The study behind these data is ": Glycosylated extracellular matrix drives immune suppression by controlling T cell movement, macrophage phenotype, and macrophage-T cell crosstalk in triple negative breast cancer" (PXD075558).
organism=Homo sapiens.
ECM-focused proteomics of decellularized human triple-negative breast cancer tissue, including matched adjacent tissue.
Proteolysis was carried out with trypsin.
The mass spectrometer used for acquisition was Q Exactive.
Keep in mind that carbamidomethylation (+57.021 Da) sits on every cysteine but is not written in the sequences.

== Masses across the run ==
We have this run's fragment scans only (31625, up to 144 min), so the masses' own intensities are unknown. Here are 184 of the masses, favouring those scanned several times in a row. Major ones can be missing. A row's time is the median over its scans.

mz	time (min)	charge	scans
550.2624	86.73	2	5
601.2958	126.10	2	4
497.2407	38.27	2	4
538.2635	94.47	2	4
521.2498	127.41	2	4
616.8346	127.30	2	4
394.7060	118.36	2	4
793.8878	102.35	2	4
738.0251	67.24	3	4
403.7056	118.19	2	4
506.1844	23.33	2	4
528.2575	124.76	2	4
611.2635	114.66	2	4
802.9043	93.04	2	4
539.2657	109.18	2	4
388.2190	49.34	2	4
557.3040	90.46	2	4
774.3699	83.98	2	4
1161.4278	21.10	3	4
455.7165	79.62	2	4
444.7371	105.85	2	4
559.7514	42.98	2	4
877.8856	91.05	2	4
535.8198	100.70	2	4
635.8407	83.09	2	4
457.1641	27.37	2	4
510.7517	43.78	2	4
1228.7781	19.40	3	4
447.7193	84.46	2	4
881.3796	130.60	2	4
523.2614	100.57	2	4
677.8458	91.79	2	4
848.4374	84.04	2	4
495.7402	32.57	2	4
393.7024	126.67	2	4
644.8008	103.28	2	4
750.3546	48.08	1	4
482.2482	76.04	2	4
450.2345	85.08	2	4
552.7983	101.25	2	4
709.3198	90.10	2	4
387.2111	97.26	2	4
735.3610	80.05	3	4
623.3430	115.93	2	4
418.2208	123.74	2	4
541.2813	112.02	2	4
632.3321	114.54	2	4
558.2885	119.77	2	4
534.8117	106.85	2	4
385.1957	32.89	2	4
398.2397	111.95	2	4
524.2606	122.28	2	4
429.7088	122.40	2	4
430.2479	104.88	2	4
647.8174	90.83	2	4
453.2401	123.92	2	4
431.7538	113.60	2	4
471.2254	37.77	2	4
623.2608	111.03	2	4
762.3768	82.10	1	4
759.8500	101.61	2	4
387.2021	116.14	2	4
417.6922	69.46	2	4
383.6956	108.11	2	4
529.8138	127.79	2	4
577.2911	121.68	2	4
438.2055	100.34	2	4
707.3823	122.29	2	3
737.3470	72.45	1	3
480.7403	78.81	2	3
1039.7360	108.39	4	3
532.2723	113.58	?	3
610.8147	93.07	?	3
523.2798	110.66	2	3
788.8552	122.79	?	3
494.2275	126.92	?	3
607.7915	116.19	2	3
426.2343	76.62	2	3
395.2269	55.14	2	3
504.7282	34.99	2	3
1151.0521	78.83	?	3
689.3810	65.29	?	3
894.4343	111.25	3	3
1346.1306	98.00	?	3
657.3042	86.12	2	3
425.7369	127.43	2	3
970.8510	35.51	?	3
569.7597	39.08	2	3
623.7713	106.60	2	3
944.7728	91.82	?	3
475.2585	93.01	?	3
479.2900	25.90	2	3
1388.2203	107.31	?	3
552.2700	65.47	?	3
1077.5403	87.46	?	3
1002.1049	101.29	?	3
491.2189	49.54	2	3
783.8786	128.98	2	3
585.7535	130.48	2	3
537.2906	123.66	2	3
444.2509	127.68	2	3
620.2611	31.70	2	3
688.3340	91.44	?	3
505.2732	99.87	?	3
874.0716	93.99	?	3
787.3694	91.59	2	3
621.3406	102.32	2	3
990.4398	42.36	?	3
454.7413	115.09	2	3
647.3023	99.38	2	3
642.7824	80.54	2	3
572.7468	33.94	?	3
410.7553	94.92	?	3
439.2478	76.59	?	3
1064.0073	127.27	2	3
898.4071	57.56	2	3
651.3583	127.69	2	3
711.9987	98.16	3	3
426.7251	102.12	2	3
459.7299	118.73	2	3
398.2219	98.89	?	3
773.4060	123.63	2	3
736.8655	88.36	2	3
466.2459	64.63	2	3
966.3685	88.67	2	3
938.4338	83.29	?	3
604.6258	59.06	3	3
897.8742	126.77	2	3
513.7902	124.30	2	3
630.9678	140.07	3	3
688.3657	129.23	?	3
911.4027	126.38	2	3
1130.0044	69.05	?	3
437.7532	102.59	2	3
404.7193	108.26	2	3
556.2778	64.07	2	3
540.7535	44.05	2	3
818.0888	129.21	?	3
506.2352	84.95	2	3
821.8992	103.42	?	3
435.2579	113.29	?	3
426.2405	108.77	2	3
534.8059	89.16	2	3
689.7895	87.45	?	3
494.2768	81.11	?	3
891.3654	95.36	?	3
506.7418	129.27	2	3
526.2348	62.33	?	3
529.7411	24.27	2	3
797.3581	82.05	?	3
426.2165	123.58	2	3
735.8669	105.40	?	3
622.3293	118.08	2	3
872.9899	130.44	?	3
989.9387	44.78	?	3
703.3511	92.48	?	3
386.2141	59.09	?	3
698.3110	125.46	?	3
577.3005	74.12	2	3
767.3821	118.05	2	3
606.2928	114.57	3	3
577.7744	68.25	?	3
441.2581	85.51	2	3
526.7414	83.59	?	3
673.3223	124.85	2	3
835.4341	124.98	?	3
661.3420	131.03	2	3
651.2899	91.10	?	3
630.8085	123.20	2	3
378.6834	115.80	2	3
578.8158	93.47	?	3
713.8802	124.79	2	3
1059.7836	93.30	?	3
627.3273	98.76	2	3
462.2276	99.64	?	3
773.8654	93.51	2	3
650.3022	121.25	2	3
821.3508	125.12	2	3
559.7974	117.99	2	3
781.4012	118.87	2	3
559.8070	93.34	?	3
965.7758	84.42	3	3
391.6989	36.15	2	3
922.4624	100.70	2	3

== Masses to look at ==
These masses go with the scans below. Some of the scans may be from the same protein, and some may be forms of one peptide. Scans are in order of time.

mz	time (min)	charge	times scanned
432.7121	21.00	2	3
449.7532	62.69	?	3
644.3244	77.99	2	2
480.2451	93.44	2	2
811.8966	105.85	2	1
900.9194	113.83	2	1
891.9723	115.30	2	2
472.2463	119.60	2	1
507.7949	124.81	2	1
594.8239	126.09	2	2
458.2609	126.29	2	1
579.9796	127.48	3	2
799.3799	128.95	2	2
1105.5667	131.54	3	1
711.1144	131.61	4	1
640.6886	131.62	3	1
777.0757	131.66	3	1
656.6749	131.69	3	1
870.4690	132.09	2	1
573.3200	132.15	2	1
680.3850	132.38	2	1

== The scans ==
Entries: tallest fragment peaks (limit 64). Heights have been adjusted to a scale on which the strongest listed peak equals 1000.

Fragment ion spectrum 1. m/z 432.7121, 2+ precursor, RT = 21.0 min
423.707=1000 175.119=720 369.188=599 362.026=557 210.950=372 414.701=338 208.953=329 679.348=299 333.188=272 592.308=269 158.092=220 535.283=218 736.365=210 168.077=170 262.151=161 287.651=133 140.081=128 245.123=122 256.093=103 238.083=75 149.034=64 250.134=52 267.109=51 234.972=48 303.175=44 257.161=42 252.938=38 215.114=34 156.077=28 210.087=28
Interpreted peaks:
158.09 → a2
168.08 → b2-18
175.12 → y1
245.12 → a3
256.09 → b3-17
262.15 → y2
287.65 → y6-18^2+
333.19 → y3
423.71 → precursor-18^2+
535.28 → y5
592.31 → y6
679.35 → y7
736.37 → y8
Top hit: QGSGTTASR
Conf.: 0.99
From: Collagen alpha-1(XII) chain (COL12A1, Q99715)

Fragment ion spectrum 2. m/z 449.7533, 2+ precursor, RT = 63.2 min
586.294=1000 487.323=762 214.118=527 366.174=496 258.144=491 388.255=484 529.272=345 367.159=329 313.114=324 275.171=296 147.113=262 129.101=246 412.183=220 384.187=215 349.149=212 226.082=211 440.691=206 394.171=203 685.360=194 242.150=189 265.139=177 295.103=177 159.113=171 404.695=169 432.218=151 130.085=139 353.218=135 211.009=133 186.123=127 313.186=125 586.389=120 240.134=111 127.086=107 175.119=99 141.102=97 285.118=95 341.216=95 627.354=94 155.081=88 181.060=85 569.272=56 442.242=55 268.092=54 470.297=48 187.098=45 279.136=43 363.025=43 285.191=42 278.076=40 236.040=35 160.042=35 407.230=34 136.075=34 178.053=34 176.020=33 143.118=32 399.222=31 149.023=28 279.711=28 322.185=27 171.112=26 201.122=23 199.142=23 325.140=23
Interpreted peaks:
129.10 → y1-18
130.09 → y1-17
147.11 → y1
226.08 → b2
258.14 → y2-17
275.17 → y2
285.12 → a3
295.10 → b3-18
313.11 → b3
341.22 → internal VLQ
384.19 → a4
388.26 → y3
394.17 → b4-18
412.18 → b4
470.30 → y4-17
487.32 → y4
586.39 → y5
Top hit: (pyro)-QNSVVLQK
Conf.: 0.99
From: Collagen alpha-1(XII) chain (COL12A1, Q99715)

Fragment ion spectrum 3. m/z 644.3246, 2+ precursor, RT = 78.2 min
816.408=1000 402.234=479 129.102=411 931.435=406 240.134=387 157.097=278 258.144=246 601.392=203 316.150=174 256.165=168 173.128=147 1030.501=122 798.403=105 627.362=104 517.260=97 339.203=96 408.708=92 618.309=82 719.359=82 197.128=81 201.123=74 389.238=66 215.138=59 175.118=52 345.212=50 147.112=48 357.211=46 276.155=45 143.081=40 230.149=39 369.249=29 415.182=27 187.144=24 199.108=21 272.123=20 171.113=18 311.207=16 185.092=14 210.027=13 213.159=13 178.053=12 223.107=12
Interpreted peaks:
129.10 → a1
147.11 → y1
157.10 → b1
171.11 → internal PT-28
173.13 → internal TV-28
199.11 → internal PT
201.12 → internal TV
230.15 → a2
240.13 → b2-18
258.14 → b2
316.15 → internal TVD
339.20 → b3-18
345.21 → y3
357.21 → b3
402.23 → y4
408.71 → y8^2+
415.18 → internal DPTT
517.26 → y5
618.31 → y6
719.36 → y7
798.40 → y8-18
816.41 → y8
931.44 → y9
1030.50 → y10
Top hit: (carb)-ITVDPTTDGPTK
Conf.: 0.90
From: Collagen alpha-1(XII) chain (COL12A1, Q99715)

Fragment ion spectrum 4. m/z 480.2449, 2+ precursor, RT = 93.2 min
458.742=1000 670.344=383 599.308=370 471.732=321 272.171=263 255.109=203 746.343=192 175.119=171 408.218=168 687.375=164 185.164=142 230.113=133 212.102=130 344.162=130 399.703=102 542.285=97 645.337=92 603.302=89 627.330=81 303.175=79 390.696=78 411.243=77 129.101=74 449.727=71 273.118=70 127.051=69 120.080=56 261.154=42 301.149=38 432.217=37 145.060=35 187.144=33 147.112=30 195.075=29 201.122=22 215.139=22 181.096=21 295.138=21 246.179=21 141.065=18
Interpreted peaks:
145.06 → b1
175.12 → y1
255.11 → b2-18
272.17 → y2
273.12 → b2
399.70 → y7-17^2+
408.22 → y7^2+
411.24 → y3-17
471.73 → precursor-17^2+
542.29 → y4-17
599.31 → y5-17
670.34 → y6-17
687.38 → y6
Top hit: (carb)-TQAGMRPR
Conf.: 0.90
From: Collagen alpha-1(XII) chain (COL12A1, Q99715)

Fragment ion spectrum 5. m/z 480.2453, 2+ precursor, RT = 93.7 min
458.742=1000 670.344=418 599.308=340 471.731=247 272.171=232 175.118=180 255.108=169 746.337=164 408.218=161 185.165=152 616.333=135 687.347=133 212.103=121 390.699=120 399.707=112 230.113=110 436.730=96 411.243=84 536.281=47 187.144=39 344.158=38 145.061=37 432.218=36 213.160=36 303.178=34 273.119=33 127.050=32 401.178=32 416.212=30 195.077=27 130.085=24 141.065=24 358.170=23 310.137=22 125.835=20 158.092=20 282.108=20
Same precursor as scan 4. Recurring here: that scan's b1, b2, y1, y2 and y7^2+.
Interpreted peaks:
145.06 → b1
158.09 → y1-17
175.12 → y1
255.11 → b2-18
272.17 → y2
273.12 → b2
344.16 → b3
399.71 → y7-17^2+
401.18 → b4
408.22 → y7^2+
411.24 → y3-17
471.73 → precursor-17^2+
599.31 → y5-17
616.33 → y5
670.34 → y6-17
Top hit: (carb)-TQAGMRPR
Conf.: 0.90
From: Collagen alpha-1(XII) chain (COL12A1, Q99715)

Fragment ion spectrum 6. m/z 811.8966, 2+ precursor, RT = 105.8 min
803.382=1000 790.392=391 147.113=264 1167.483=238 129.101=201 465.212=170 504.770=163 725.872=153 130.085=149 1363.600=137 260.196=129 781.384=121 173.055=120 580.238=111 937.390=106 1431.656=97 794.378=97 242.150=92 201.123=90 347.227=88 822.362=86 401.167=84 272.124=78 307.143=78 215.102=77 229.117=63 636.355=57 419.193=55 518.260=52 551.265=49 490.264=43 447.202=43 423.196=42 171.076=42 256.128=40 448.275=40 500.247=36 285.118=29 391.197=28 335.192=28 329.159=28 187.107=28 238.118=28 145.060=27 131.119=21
Interpreted peaks:
129.10 → y1-18
130.09 → y1-17
145.06 → a1
147.11 → y1
173.06 → b1
187.11 → internal VD-28
201.12 → internal SL
215.10 → internal VD
229.12 → internal VE
260.20 → y2
272.12 → b2
347.23 → y3
401.17 → b3
448.28 → y4
500.25 → internal EVDR
504.77 → y9^2+
636.36 → y6
725.87 → y13^2+
803.38 → precursor-17^2+
1363.60 → b12
Top hit: (carb)-EVEVDRSETSTSLK
Conf.: 0.90
From: Collagen alpha-1(XII) chain (COL12A1, Q99715)

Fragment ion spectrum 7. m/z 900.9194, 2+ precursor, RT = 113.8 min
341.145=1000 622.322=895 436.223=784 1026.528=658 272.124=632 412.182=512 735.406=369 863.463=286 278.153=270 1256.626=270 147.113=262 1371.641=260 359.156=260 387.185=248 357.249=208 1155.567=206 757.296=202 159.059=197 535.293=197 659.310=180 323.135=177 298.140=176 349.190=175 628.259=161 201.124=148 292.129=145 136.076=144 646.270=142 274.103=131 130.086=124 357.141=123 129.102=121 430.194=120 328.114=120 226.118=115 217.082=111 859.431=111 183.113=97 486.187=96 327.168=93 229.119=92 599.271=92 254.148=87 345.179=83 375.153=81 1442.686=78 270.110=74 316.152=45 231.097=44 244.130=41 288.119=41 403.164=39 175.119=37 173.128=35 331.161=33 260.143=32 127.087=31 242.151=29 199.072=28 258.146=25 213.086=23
Interpreted peaks:
129.10 → y1-18
130.09 → y1-17
136.08 → immonium Y
147.11 → y1
173.13 → internal LS-28
183.11 → internal LS-18
199.07 → internal DT-18
201.12 → internal LS
213.09 → internal TE-18
217.08 → internal DT
231.10 → internal TE
242.15 → internal QI
244.13 → a2
258.15 → internal VSA
260.14 → y2-18
270.11 → internal ADT-18
272.12 → b2
274.10 → internal SAD
278.15 → y2
288.12 → internal ADT
292.13 → internal YQ
331.16 → a3
341.15 → b3-18
345.18 → internal SVSA
349.19 → y3
359.16 → b3
375.15 → internal SADT
387.19 → internal LSAD
412.18 → b4-18
430.19 → b4
436.22 → y4
535.29 → y5
622.32 → y6
628.26 → b6-18
646.27 → b6
735.41 → y7
757.30 → b7-18
863.46 → y8
1026.53 → y9
1155.57 → y10
1256.63 → y11
1371.64 → y12
1442.69 → y13
Top hit: (carb)-DLSADTEYQISVSAMK
Conf.: 0.85
From: Collagen alpha-1(XII) chain (COL12A1, Q99715)

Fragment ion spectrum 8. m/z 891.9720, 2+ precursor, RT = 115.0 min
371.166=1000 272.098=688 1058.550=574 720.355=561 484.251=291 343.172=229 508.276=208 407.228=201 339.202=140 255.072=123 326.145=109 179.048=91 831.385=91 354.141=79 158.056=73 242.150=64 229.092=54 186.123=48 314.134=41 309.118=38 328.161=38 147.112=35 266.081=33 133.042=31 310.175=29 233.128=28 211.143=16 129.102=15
Interpreted peaks:
129.10 → y1-18
147.11 → y1
158.06 → b1
211.14 → internal PL
242.15 → internal LQ
255.07 → b2-17
272.10 → b2
310.18 → y2
314.13 → internal PDT
339.20 → internal LQP
343.17 → a3
354.14 → b3-17
371.17 → b3
407.23 → y3
484.25 → b4
508.28 → y4
720.36 → y6
831.39 → y7-17
1058.55 → y9
Top hit: (carb)-NNVILQPLQPDTPYK
Conf.: 0.85
From: Collagen alpha-1(XII) chain (COL12A1, Q99715)

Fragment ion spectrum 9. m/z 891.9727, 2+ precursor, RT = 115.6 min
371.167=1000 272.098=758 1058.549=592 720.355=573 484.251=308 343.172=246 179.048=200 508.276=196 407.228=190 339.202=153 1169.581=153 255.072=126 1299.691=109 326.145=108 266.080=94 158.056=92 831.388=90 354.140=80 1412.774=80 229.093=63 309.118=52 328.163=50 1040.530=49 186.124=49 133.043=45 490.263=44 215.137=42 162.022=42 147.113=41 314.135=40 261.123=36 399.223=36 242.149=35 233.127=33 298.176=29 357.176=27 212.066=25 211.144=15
Same precursor as scan 8. Recurring here: that scan's b2, b3, b4, y1, y3, y4, y6 and y9.
Interpreted peaks:
147.11 → y1
158.06 → b1
211.14 → internal PL
233.13 → internal PY-28
242.15 → internal LQ
255.07 → b2-17
261.12 → internal PY
272.10 → b2
314.14 → internal PDT
339.20 → internal LQP
343.17 → a3
354.14 → b3-17
371.17 → b3
407.23 → y3
484.25 → b4
490.26 → y4-18
508.28 → y4
720.36 → y6
831.39 → y7-17
1040.53 → y9-18
1058.55 → y9
1169.58 → y10-17
1299.69 → y11
1412.77 → y12
Top hit: (carb)-NNVILQPLQPDTPYK
Conf.: 0.90
From: Collagen alpha-1(XII) chain (COL12A1, Q99715)

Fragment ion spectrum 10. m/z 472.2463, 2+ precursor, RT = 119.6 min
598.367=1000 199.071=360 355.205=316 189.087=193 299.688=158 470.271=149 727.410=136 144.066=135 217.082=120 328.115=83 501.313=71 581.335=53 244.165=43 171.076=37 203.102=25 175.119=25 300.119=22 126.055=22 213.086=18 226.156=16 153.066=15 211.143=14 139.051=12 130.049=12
Interpreted peaks:
189.09 → a2
199.07 → b2-18
217.08 → b2
226.16 → y2-18
244.17 → y2
299.69 → y5^2+
328.12 → b3-18
355.21 → y6-18^2+
501.31 → y4
581.34 → y5-17
598.37 → y5
727.41 → y6
Top hit: DTEPTRPK
Conf.: 0.95
From: Collagen alpha-1(XII) chain (COL12A1, Q99715)

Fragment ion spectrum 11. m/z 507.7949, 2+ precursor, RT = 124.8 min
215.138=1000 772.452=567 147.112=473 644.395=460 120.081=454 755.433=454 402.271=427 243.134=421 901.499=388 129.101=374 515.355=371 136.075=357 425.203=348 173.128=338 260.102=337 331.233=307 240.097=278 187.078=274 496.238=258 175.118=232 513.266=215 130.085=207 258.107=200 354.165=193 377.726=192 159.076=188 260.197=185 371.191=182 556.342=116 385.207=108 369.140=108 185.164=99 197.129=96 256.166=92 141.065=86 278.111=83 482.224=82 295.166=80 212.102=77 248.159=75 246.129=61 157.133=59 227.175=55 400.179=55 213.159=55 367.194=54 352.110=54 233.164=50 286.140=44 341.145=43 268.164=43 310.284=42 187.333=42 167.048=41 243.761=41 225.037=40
Interpreted peaks:
129.10 → y1-18
130.09 → y1-17
147.11 → y1
215.14 → a2
240.10 → internal EQ-18
243.13 → b2
256.17 → internal LAA
258.11 → internal EQ
260.20 → y2
331.23 → y3
354.17 → b3-17
371.19 → b3
377.73 → y7-18^2+
385.21 → internal ELAA
402.27 → y4
482.22 → b4-18
515.36 → y5
644.40 → y6
755.43 → y7-17
772.45 → y7
901.50 → y8
Top hit: IEQELAAIK
Conf.: 0.99
From: Collagen alpha-1(XII) chain (COL12A1, Q99715)

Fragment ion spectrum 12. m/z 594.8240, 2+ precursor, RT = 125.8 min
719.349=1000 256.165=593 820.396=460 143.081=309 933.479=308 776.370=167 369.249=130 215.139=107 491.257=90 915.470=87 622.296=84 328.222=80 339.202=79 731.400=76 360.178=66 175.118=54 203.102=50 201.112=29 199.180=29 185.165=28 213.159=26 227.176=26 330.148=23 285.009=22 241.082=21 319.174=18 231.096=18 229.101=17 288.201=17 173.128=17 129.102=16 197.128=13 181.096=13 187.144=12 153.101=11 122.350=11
Interpreted peaks:
143.08 → b1
175.12 → y1
187.14 → internal LT-28
197.13 → internal LT-18
199.18 → internal IL-28
215.14 → internal LT
227.18 → internal IL
229.10 → internal PM
256.17 → b2
319.17 → y3
328.22 → internal ILT
330.15 → internal TPM
360.18 → y7^2+
369.25 → b3
491.26 → y5
622.30 → y6
719.35 → y7
820.40 → y8
915.47 → y9-18
933.48 → y9
Top hit: (carb)-VILTPMTAGSR
Conf.: 0.85
From: Collagen alpha-1(XII) chain (COL12A1, Q99715)

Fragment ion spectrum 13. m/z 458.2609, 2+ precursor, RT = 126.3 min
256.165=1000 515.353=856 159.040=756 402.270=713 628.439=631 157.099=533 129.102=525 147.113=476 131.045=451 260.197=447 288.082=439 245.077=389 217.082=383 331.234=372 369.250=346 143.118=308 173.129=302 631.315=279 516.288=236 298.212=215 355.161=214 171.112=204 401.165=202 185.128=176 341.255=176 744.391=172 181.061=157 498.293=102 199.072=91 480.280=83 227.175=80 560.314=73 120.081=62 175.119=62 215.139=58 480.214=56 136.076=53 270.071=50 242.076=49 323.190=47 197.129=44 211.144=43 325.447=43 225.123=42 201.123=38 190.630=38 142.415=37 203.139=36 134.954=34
Interpreted peaks:
129.10 → y1-18
131.05 → a1
147.11 → y1
159.04 → b1
185.13 → internal LA
227.18 → internal LL
256.17 → internal LAA
260.20 → y2
270.07 → b2-18
288.08 → b2
298.21 → internal LLA
331.23 → y3
369.25 → internal LLAA
401.17 → b3
402.27 → y4
515.35 → y5
628.44 → y6
Top hit: (carb)-DELLAAIK
Conf.: 0.85
From: Collagen alpha-1(XII) chain (COL12A1, Q99715)

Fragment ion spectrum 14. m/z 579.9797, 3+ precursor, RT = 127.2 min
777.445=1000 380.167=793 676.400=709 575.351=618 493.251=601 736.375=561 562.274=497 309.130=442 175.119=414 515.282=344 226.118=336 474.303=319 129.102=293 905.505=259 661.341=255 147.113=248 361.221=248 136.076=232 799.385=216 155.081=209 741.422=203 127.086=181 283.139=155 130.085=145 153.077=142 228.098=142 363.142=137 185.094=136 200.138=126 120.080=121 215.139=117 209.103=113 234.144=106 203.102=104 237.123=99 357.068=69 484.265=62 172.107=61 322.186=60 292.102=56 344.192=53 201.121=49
Interpreted peaks:
127.09 → internal GP-28
155.08 → internal GP
172.11 → y3-18^2+
175.12 → y1
203.10 → internal TT
209.10 → internal HA
215.14 → internal TL
226.12 → internal PQ
283.14 → internal GPQ
292.10 → b2-17
309.13 → b2
322.19 → internal HAL
344.19 → y3-17
361.22 → y3
363.14 → b3-17
380.17 → b3
474.30 → y4
493.25 → b4
562.27 → b5-18
575.35 → y5
661.34 → b6-18
676.40 → y6
736.38 → b7
777.45 → y7
905.51 → y8
Top hit: (carb)-QHALSVGPQTTTLSVR
Conf.: 0.90
From: Collagen alpha-1(XII) chain (COL12A1, Q99715)

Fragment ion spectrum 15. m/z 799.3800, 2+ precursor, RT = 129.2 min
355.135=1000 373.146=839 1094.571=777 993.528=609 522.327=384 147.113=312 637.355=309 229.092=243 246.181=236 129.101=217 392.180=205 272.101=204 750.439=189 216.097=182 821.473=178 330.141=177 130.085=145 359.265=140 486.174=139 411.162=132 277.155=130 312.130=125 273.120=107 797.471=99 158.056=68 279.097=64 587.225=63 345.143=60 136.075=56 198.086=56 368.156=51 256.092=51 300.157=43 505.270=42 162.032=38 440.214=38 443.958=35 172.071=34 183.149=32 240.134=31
Interpreted peaks:
129.10 → y1-18
130.09 → y1-17
136.08 → immonium Y
147.11 → y1
158.06 → b2
172.07 → internal GN
198.09 → internal NT-18
216.10 → internal NT
246.18 → y2
272.10 → b3
273.12 → internal GNT
277.16 → internal YL
279.10 → internal DY
300.16 → internal DAI
345.14 → internal TGDA
355.14 → b4-18
359.27 → y3
373.15 → b4
392.18 → internal IDY
486.17 → b5-18
522.33 → y4
587.23 → b6-18
637.36 → y5
750.44 → y6
821.47 → y7
993.53 → y9
1094.57 → y10
Top hit: (carb)-GGNTMTGDAIDYLVK
Conf.: 0.90
From: Collagen alpha-1(XII) chain (COL12A1, Q99715)

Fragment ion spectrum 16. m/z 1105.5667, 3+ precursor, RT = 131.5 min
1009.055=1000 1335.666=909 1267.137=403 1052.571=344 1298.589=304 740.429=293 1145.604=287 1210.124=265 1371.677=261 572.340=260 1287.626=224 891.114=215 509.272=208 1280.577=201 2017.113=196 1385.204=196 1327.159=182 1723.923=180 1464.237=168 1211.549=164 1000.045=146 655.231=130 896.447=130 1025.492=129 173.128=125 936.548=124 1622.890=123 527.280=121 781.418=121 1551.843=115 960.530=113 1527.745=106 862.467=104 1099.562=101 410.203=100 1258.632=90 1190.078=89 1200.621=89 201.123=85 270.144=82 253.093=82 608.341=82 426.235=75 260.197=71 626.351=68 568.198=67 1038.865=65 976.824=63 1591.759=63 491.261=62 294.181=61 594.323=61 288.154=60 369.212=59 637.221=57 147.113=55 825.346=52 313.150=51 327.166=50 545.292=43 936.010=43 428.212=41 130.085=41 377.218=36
Interpreted peaks:
130.09 → y1-17
147.11 → y1
173.13 → a2
201.12 → b2
253.09 → internal HD
260.20 → y2
270.14 → b3-18
288.15 → b3
294.18 → internal PPV
313.15 → internal PTN
369.21 → b4-18
426.24 → internal PTNL
527.28 → b6-18
545.29 → b6
572.34 → y5
594.32 → internal PPVTAQ
626.35 → b7-18
740.43 → y7
781.42 → b8
862.47 → y16^2+
896.45 → b9
936.55 → y9
960.53 → y18^2+
1000.05 → y19-18^2+
1009.06 → y19^2+
1025.49 → b10
1038.87 → y30^3+
1052.57 → y20^2+
1099.56 → precursor-18^3+
1145.60 → y22^2+
1190.08 → b23^2+
1210.12 → y23^2+
1211.55 → b12
1258.63 → y24-18^2+
1280.58 → b13-18
1298.59 → b13
1327.16 → y25-18^2+
1551.84 → y14
1591.76 → b16
1622.89 → y15
1723.92 → y16
2017.11 → y19
Top hit: TVSVSAVHDEGESPPVTAQETTRPVPAPTNLK
Conf.: 0.99
From: Collagen alpha-1(XII) chain (COL12A1, Q99715)

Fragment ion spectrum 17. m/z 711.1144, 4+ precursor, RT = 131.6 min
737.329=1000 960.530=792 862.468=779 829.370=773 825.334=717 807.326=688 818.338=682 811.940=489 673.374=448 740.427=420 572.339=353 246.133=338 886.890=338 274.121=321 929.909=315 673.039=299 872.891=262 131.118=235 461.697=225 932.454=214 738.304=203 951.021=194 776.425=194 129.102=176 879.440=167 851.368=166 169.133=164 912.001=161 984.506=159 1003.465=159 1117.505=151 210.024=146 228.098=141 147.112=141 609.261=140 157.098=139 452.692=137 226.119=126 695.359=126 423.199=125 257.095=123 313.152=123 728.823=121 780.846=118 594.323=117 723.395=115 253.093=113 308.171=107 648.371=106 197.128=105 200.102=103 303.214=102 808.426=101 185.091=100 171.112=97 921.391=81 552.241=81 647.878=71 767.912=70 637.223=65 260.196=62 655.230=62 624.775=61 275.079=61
Compared with scan 16, this peptide measures about 473.25 Da lighter. Recurring here: scan 16's y1, y2, y5, y7, y16^2+ and y18^2+. Shifted by that mass: that scan's b8 to 308.17 (b3 here), b9 to 423.20 (b4 here), b10 to 552.24 (b5 here), b12 to 738.30 (b7 here), b13 to 825.33 (b8 here).
Interpreted peaks:
129.10 → y1-18
147.11 → y1
157.10 → internal SP-28
169.13 → internal PV-28
171.11 → b2
185.09 → internal SP
197.13 → internal PV
200.10 → internal AQ
253.09 → internal HD
260.20 → y2
308.17 → b3
313.15 → internal PTN
423.20 → b4
452.69 → b9-18^2+
461.70 → b9^2+
552.24 → b5
572.34 → y5
594.32 → internal PPVTAQ
609.26 → b6
647.88 → y12^2+
673.04 → y19^3+
673.37 → y19^3+ 13C
723.40 → y7-17
738.30 → b7
740.43 → y7
767.91 → y14-17^2+
776.43 → y14^2+
807.33 → b8-18
811.94 → y15^2+
825.33 → b8
862.47 → y16^2+
912.00 → y17^2+
960.53 → y18^2+
Top hit: AVHDEGESPPVTAQETTRPVPAPTNLK
Conf.: 0.99
From: Collagen alpha-1(XII) chain (COL12A1, Q99715)

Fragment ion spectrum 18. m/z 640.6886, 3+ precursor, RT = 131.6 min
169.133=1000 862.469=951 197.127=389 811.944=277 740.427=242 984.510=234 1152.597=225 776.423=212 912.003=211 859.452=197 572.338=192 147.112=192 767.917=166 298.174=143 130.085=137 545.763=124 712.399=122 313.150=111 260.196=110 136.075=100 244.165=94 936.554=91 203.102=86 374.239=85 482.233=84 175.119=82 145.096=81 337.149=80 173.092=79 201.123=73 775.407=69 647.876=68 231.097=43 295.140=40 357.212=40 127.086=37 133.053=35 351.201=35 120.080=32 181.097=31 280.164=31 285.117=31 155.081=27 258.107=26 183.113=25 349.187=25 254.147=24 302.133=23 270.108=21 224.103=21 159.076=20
Against scan 17, this peptide measures about 921.38 Da lighter. The peaks in common include that scan's y2, y5, y7, y12^2+, y14^2+, y15^2+, y16^2+ and y17^2+.
Interpreted peaks:
130.09 → y1-17
145.10 → internal TA-28
147.11 → y1
155.08 → internal TA-18
169.13 → a2
173.09 → internal TA
183.11 → internal VT-18
197.13 → b2
201.12 → internal VT
203.10 → internal TT
231.10 → internal ET
258.11 → internal QE
260.20 → y2
280.16 → b3-18
295.14 → internal PTN-18
298.17 → b3
313.15 → internal PTN
351.20 → b4-18
357.21 → y3-17
374.24 → y3
572.34 → y5
647.88 → y12^2+
712.40 → y13^2+
740.43 → y7
767.92 → y14-17^2+
776.42 → y14^2+
811.94 → y15^2+
862.47 → y16^2+
912.00 → y17^2+
936.55 → y9
984.51 → b9
Top hit: PVTAQETTRPVPAPTNLK
Conf.: 0.99
From: Collagen alpha-1(XII) chain (COL12A1, Q99715)

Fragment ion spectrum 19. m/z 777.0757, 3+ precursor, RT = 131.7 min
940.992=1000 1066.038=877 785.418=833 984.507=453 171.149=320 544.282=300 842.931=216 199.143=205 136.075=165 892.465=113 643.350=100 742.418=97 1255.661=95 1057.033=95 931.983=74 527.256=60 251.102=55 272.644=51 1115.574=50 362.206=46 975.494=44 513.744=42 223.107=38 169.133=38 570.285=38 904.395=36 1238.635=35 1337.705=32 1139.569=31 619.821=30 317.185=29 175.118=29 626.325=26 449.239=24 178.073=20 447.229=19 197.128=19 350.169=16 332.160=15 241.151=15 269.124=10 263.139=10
Interpreted peaks:
136.08 → immonium Y
169.13 → internal PV-28
171.15 → a2
175.12 → y1
197.13 → internal PV
199.14 → b2
223.11 → internal YS-28
251.10 → internal YS
263.14 → internal VY
269.12 → internal PGN
272.64 → y5^2+
332.16 → internal VYS-18
350.17 → internal VYS
362.21 → b3
447.23 → y4
449.24 → b4
527.26 → y5-17
544.28 → y5
619.82 → y12-17^2+
626.33 → y6-17
643.35 → y6
742.42 → y7
785.42 → y15^2+
842.93 → y16^2+
892.47 → y17^2+
931.98 → y18-18^2+
940.99 → y18^2+
975.49 → y19-18^2+
984.51 → y19^2+
1057.03 → y20-18^2+
1066.04 → y20^2+
1115.57 → y21^2+
1238.64 → y12-17
1255.66 → y12
Top hit: VVYSPVDGTRPSESIVVPGNTR
Conf.: 0.99
From: Collagen alpha-1(XII) chain (COL12A1, Q99715)

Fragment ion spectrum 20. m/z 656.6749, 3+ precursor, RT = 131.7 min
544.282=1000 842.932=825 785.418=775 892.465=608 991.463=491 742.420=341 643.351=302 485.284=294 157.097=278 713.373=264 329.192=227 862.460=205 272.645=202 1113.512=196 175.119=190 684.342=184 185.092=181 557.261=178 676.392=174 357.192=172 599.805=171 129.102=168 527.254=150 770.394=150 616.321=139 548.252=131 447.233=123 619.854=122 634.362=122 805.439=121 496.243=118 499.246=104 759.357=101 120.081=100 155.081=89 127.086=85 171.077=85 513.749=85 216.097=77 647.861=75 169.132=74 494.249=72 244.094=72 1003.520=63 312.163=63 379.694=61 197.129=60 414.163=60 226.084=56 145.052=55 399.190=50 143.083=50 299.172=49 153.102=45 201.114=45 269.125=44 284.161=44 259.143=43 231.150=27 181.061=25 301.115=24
Relative to scan 19, this peptide measures about 361.20 Da lighter. Shared peaks include scan 19's y4, y5, y5^2+, y6, y7, y15^2+, y16^2+ and y17^2+.
Interpreted peaks:
127.09 → internal PG-28
155.08 → internal PG
157.10 → a2
169.13 → internal PV-28
175.12 → y1
185.09 → b2
197.13 → internal PV
216.10 → internal NT
259.14 → y2-17
269.13 → internal PGN
272.65 → y5^2+
284.16 → b3
399.19 → b4
447.23 → y4
513.75 → b10^2+
527.25 → y5-17
544.28 → y5
548.25 → b11-18^2+
557.26 → b6
643.35 → y6
742.42 → y7
785.42 → y15^2+
842.93 → y16^2+
892.47 → y17^2+
1113.51 → b11
Top hit: SPVDGTRPSESIVVPGNTR
Conf.: 0.99
From: Collagen alpha-1(XII) chain (COL12A1, Q99715)

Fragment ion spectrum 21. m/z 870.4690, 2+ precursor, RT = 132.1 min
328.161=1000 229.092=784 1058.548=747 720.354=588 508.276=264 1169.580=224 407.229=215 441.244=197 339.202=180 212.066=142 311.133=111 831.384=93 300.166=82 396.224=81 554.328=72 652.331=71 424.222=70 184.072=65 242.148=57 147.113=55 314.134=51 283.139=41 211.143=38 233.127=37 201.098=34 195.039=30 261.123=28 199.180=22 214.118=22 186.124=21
Against scan 8, the neutral mass is about 43.01 Da lighter. Shared peaks include scan 8's y1, y3, y4, y6 and y9. Moved by the same mass: that scan's b2 to 229.09, b3 to 328.16, b4 to 441.24.
Interpreted peaks:
147.11 → y1
186.12 → internal NV-28
201.10 → a2
211.14 → internal PL
212.07 → b2-17
214.12 → internal NV
229.09 → b2
233.13 → internal PY-28
242.15 → internal LQ
261.12 → internal PY
300.17 → a3
311.13 → b3-17
314.13 → internal PDT
328.16 → b3
339.20 → internal LQP
407.23 → y3
424.22 → b4-17
441.24 → b4
508.28 → y4
554.33 → b5
652.33 → internal PLQPDT
720.35 → y6
831.38 → y7-17
1058.55 → y9
1169.58 → y10-17
Top hit: NNVILQPLQPDTPYK
Conf.: 0.99
From: Collagen alpha-1(XII) chain (COL12A1, Q99715)

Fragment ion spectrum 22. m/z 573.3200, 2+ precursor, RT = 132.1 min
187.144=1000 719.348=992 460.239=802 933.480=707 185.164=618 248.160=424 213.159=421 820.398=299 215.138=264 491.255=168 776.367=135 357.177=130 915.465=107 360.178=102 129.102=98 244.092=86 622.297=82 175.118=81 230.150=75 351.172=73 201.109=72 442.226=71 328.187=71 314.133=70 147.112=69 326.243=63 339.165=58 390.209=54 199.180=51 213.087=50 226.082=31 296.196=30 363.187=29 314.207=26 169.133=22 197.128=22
Relative to scan 12, the neutral mass is about 43.01 Da lighter. Shared peaks include scan 12's y1, y5, y6, y7, y7^2+, y8 and y9. Shifted by that mass: that scan's b2 to 213.16, b3 to 326.24.
Interpreted peaks:
175.12 → y1
185.16 → a2
187.14 → internal LT-28
197.13 → internal LT-18
213.16 → b2
215.14 → internal LT
326.24 → b3
351.17 → y7-18^2+
360.18 → y7^2+
390.21 → y4
491.26 → y5
622.30 → y6
719.35 → y7
820.40 → y8
915.47 → y9-18
933.48 → y9
Top hit: VILTPMTAGSR
Conf.: 0.99
From: Collagen alpha-1(XII) chain (COL12A1, Q99715)

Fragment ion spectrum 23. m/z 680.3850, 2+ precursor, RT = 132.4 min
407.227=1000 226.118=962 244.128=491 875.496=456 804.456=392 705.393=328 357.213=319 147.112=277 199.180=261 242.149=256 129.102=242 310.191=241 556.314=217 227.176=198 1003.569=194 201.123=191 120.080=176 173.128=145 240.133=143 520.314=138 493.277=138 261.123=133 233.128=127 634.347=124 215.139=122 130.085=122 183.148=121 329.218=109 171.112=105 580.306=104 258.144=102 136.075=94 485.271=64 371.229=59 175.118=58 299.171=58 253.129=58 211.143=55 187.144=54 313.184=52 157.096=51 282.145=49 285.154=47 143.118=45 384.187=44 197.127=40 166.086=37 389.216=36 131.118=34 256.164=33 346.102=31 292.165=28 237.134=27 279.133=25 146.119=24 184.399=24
Interpreted peaks:
129.10 → y1-18
130.09 → y1-17
136.08 → immonium Y
143.12 → internal AV-28
147.11 → y1
171.11 → internal AV
183.15 → internal LP-28
199.18 → internal LL-28
211.14 → internal LP
226.12 → b2-18
227.18 → internal LL
233.13 → internal PY-28
242.15 → internal LQ
244.13 → b2
261.12 → internal PY
285.15 → internal VAN
292.17 → y2-18
299.17 → internal QAV
313.18 → internal LQA
329.22 → a3
357.21 → b3
389.22 → y3-18
407.23 → y3
485.27 → b4
520.31 → y4
556.31 → b5
634.35 → y5
705.39 → y6
804.46 → y7
875.50 → y8
1003.57 → y9
Top hit: (carb)-SLLQAVANLPYK
Conf.: 0.90
From: Collagen alpha-1(XII) chain (COL12A1, Q99715)

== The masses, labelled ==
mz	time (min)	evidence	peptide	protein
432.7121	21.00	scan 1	QGSGTTASR	COL12A1
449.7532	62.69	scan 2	(pyro)-QNSVVLQK	COL12A1
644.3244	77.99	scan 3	(carb)-ITVDPTTDGPTK	COL12A1
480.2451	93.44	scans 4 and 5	(carb)-TQAGMRPR	COL12A1
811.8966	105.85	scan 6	(carb)-EVEVDRSETSTSLK	COL12A1
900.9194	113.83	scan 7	(carb)-DLSADTEYQISVSAMK	COL12A1
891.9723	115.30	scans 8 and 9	(carb)-NNVILQPLQPDTPYK	COL12A1
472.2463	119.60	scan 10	DTEPTRPK	COL12A1
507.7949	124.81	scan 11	IEQELAAIK	COL12A1
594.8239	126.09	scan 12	(carb)-VILTPMTAGSR	COL12A1
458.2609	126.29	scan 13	(carb)-DELLAAIK	COL12A1
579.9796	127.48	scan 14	(carb)-QHALSVGPQTTTLSVR	COL12A1
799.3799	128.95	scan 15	(carb)-GGNTMTGDAIDYLVK	COL12A1
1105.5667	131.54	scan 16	TVSVSAVHDEGESPPVTAQETTRPVPAPTNLK	COL12A1
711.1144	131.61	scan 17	AVHDEGESPPVTAQETTRPVPAPTNLK	COL12A1
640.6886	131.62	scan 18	PVTAQETTRPVPAPTNLK	COL12A1
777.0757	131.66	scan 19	VVYSPVDGTRPSESIVVPGNTR	COL12A1
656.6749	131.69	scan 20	SPVDGTRPSESIVVPGNTR	COL12A1
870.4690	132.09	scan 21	NNVILQPLQPDTPYK	COL12A1
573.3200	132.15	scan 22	VILTPMTAGSR	COL12A1
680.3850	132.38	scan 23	(carb)-SLLQAVANLPYK	COL12A1

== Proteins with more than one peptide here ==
- Scans 1, 2, 3, 4, 5, 6, 7, 8, 9, 10, 11, 12, 13, 14, 15, 16, 17, 18, 19, 20, 21, 22 and 23: 19 peptides of Collagen alpha-1(XII) chain (COL12A1, Q99715). These scans cover residues 57-68, 201-208, 214-228, 366-408, 620-628, 1078-1086, 1261-1272, 1292-1299, 1512-1519, 1609-1622, 1631-1662, 1805-1812, 1966-1987 and 2078-2092 of its 3063 residues.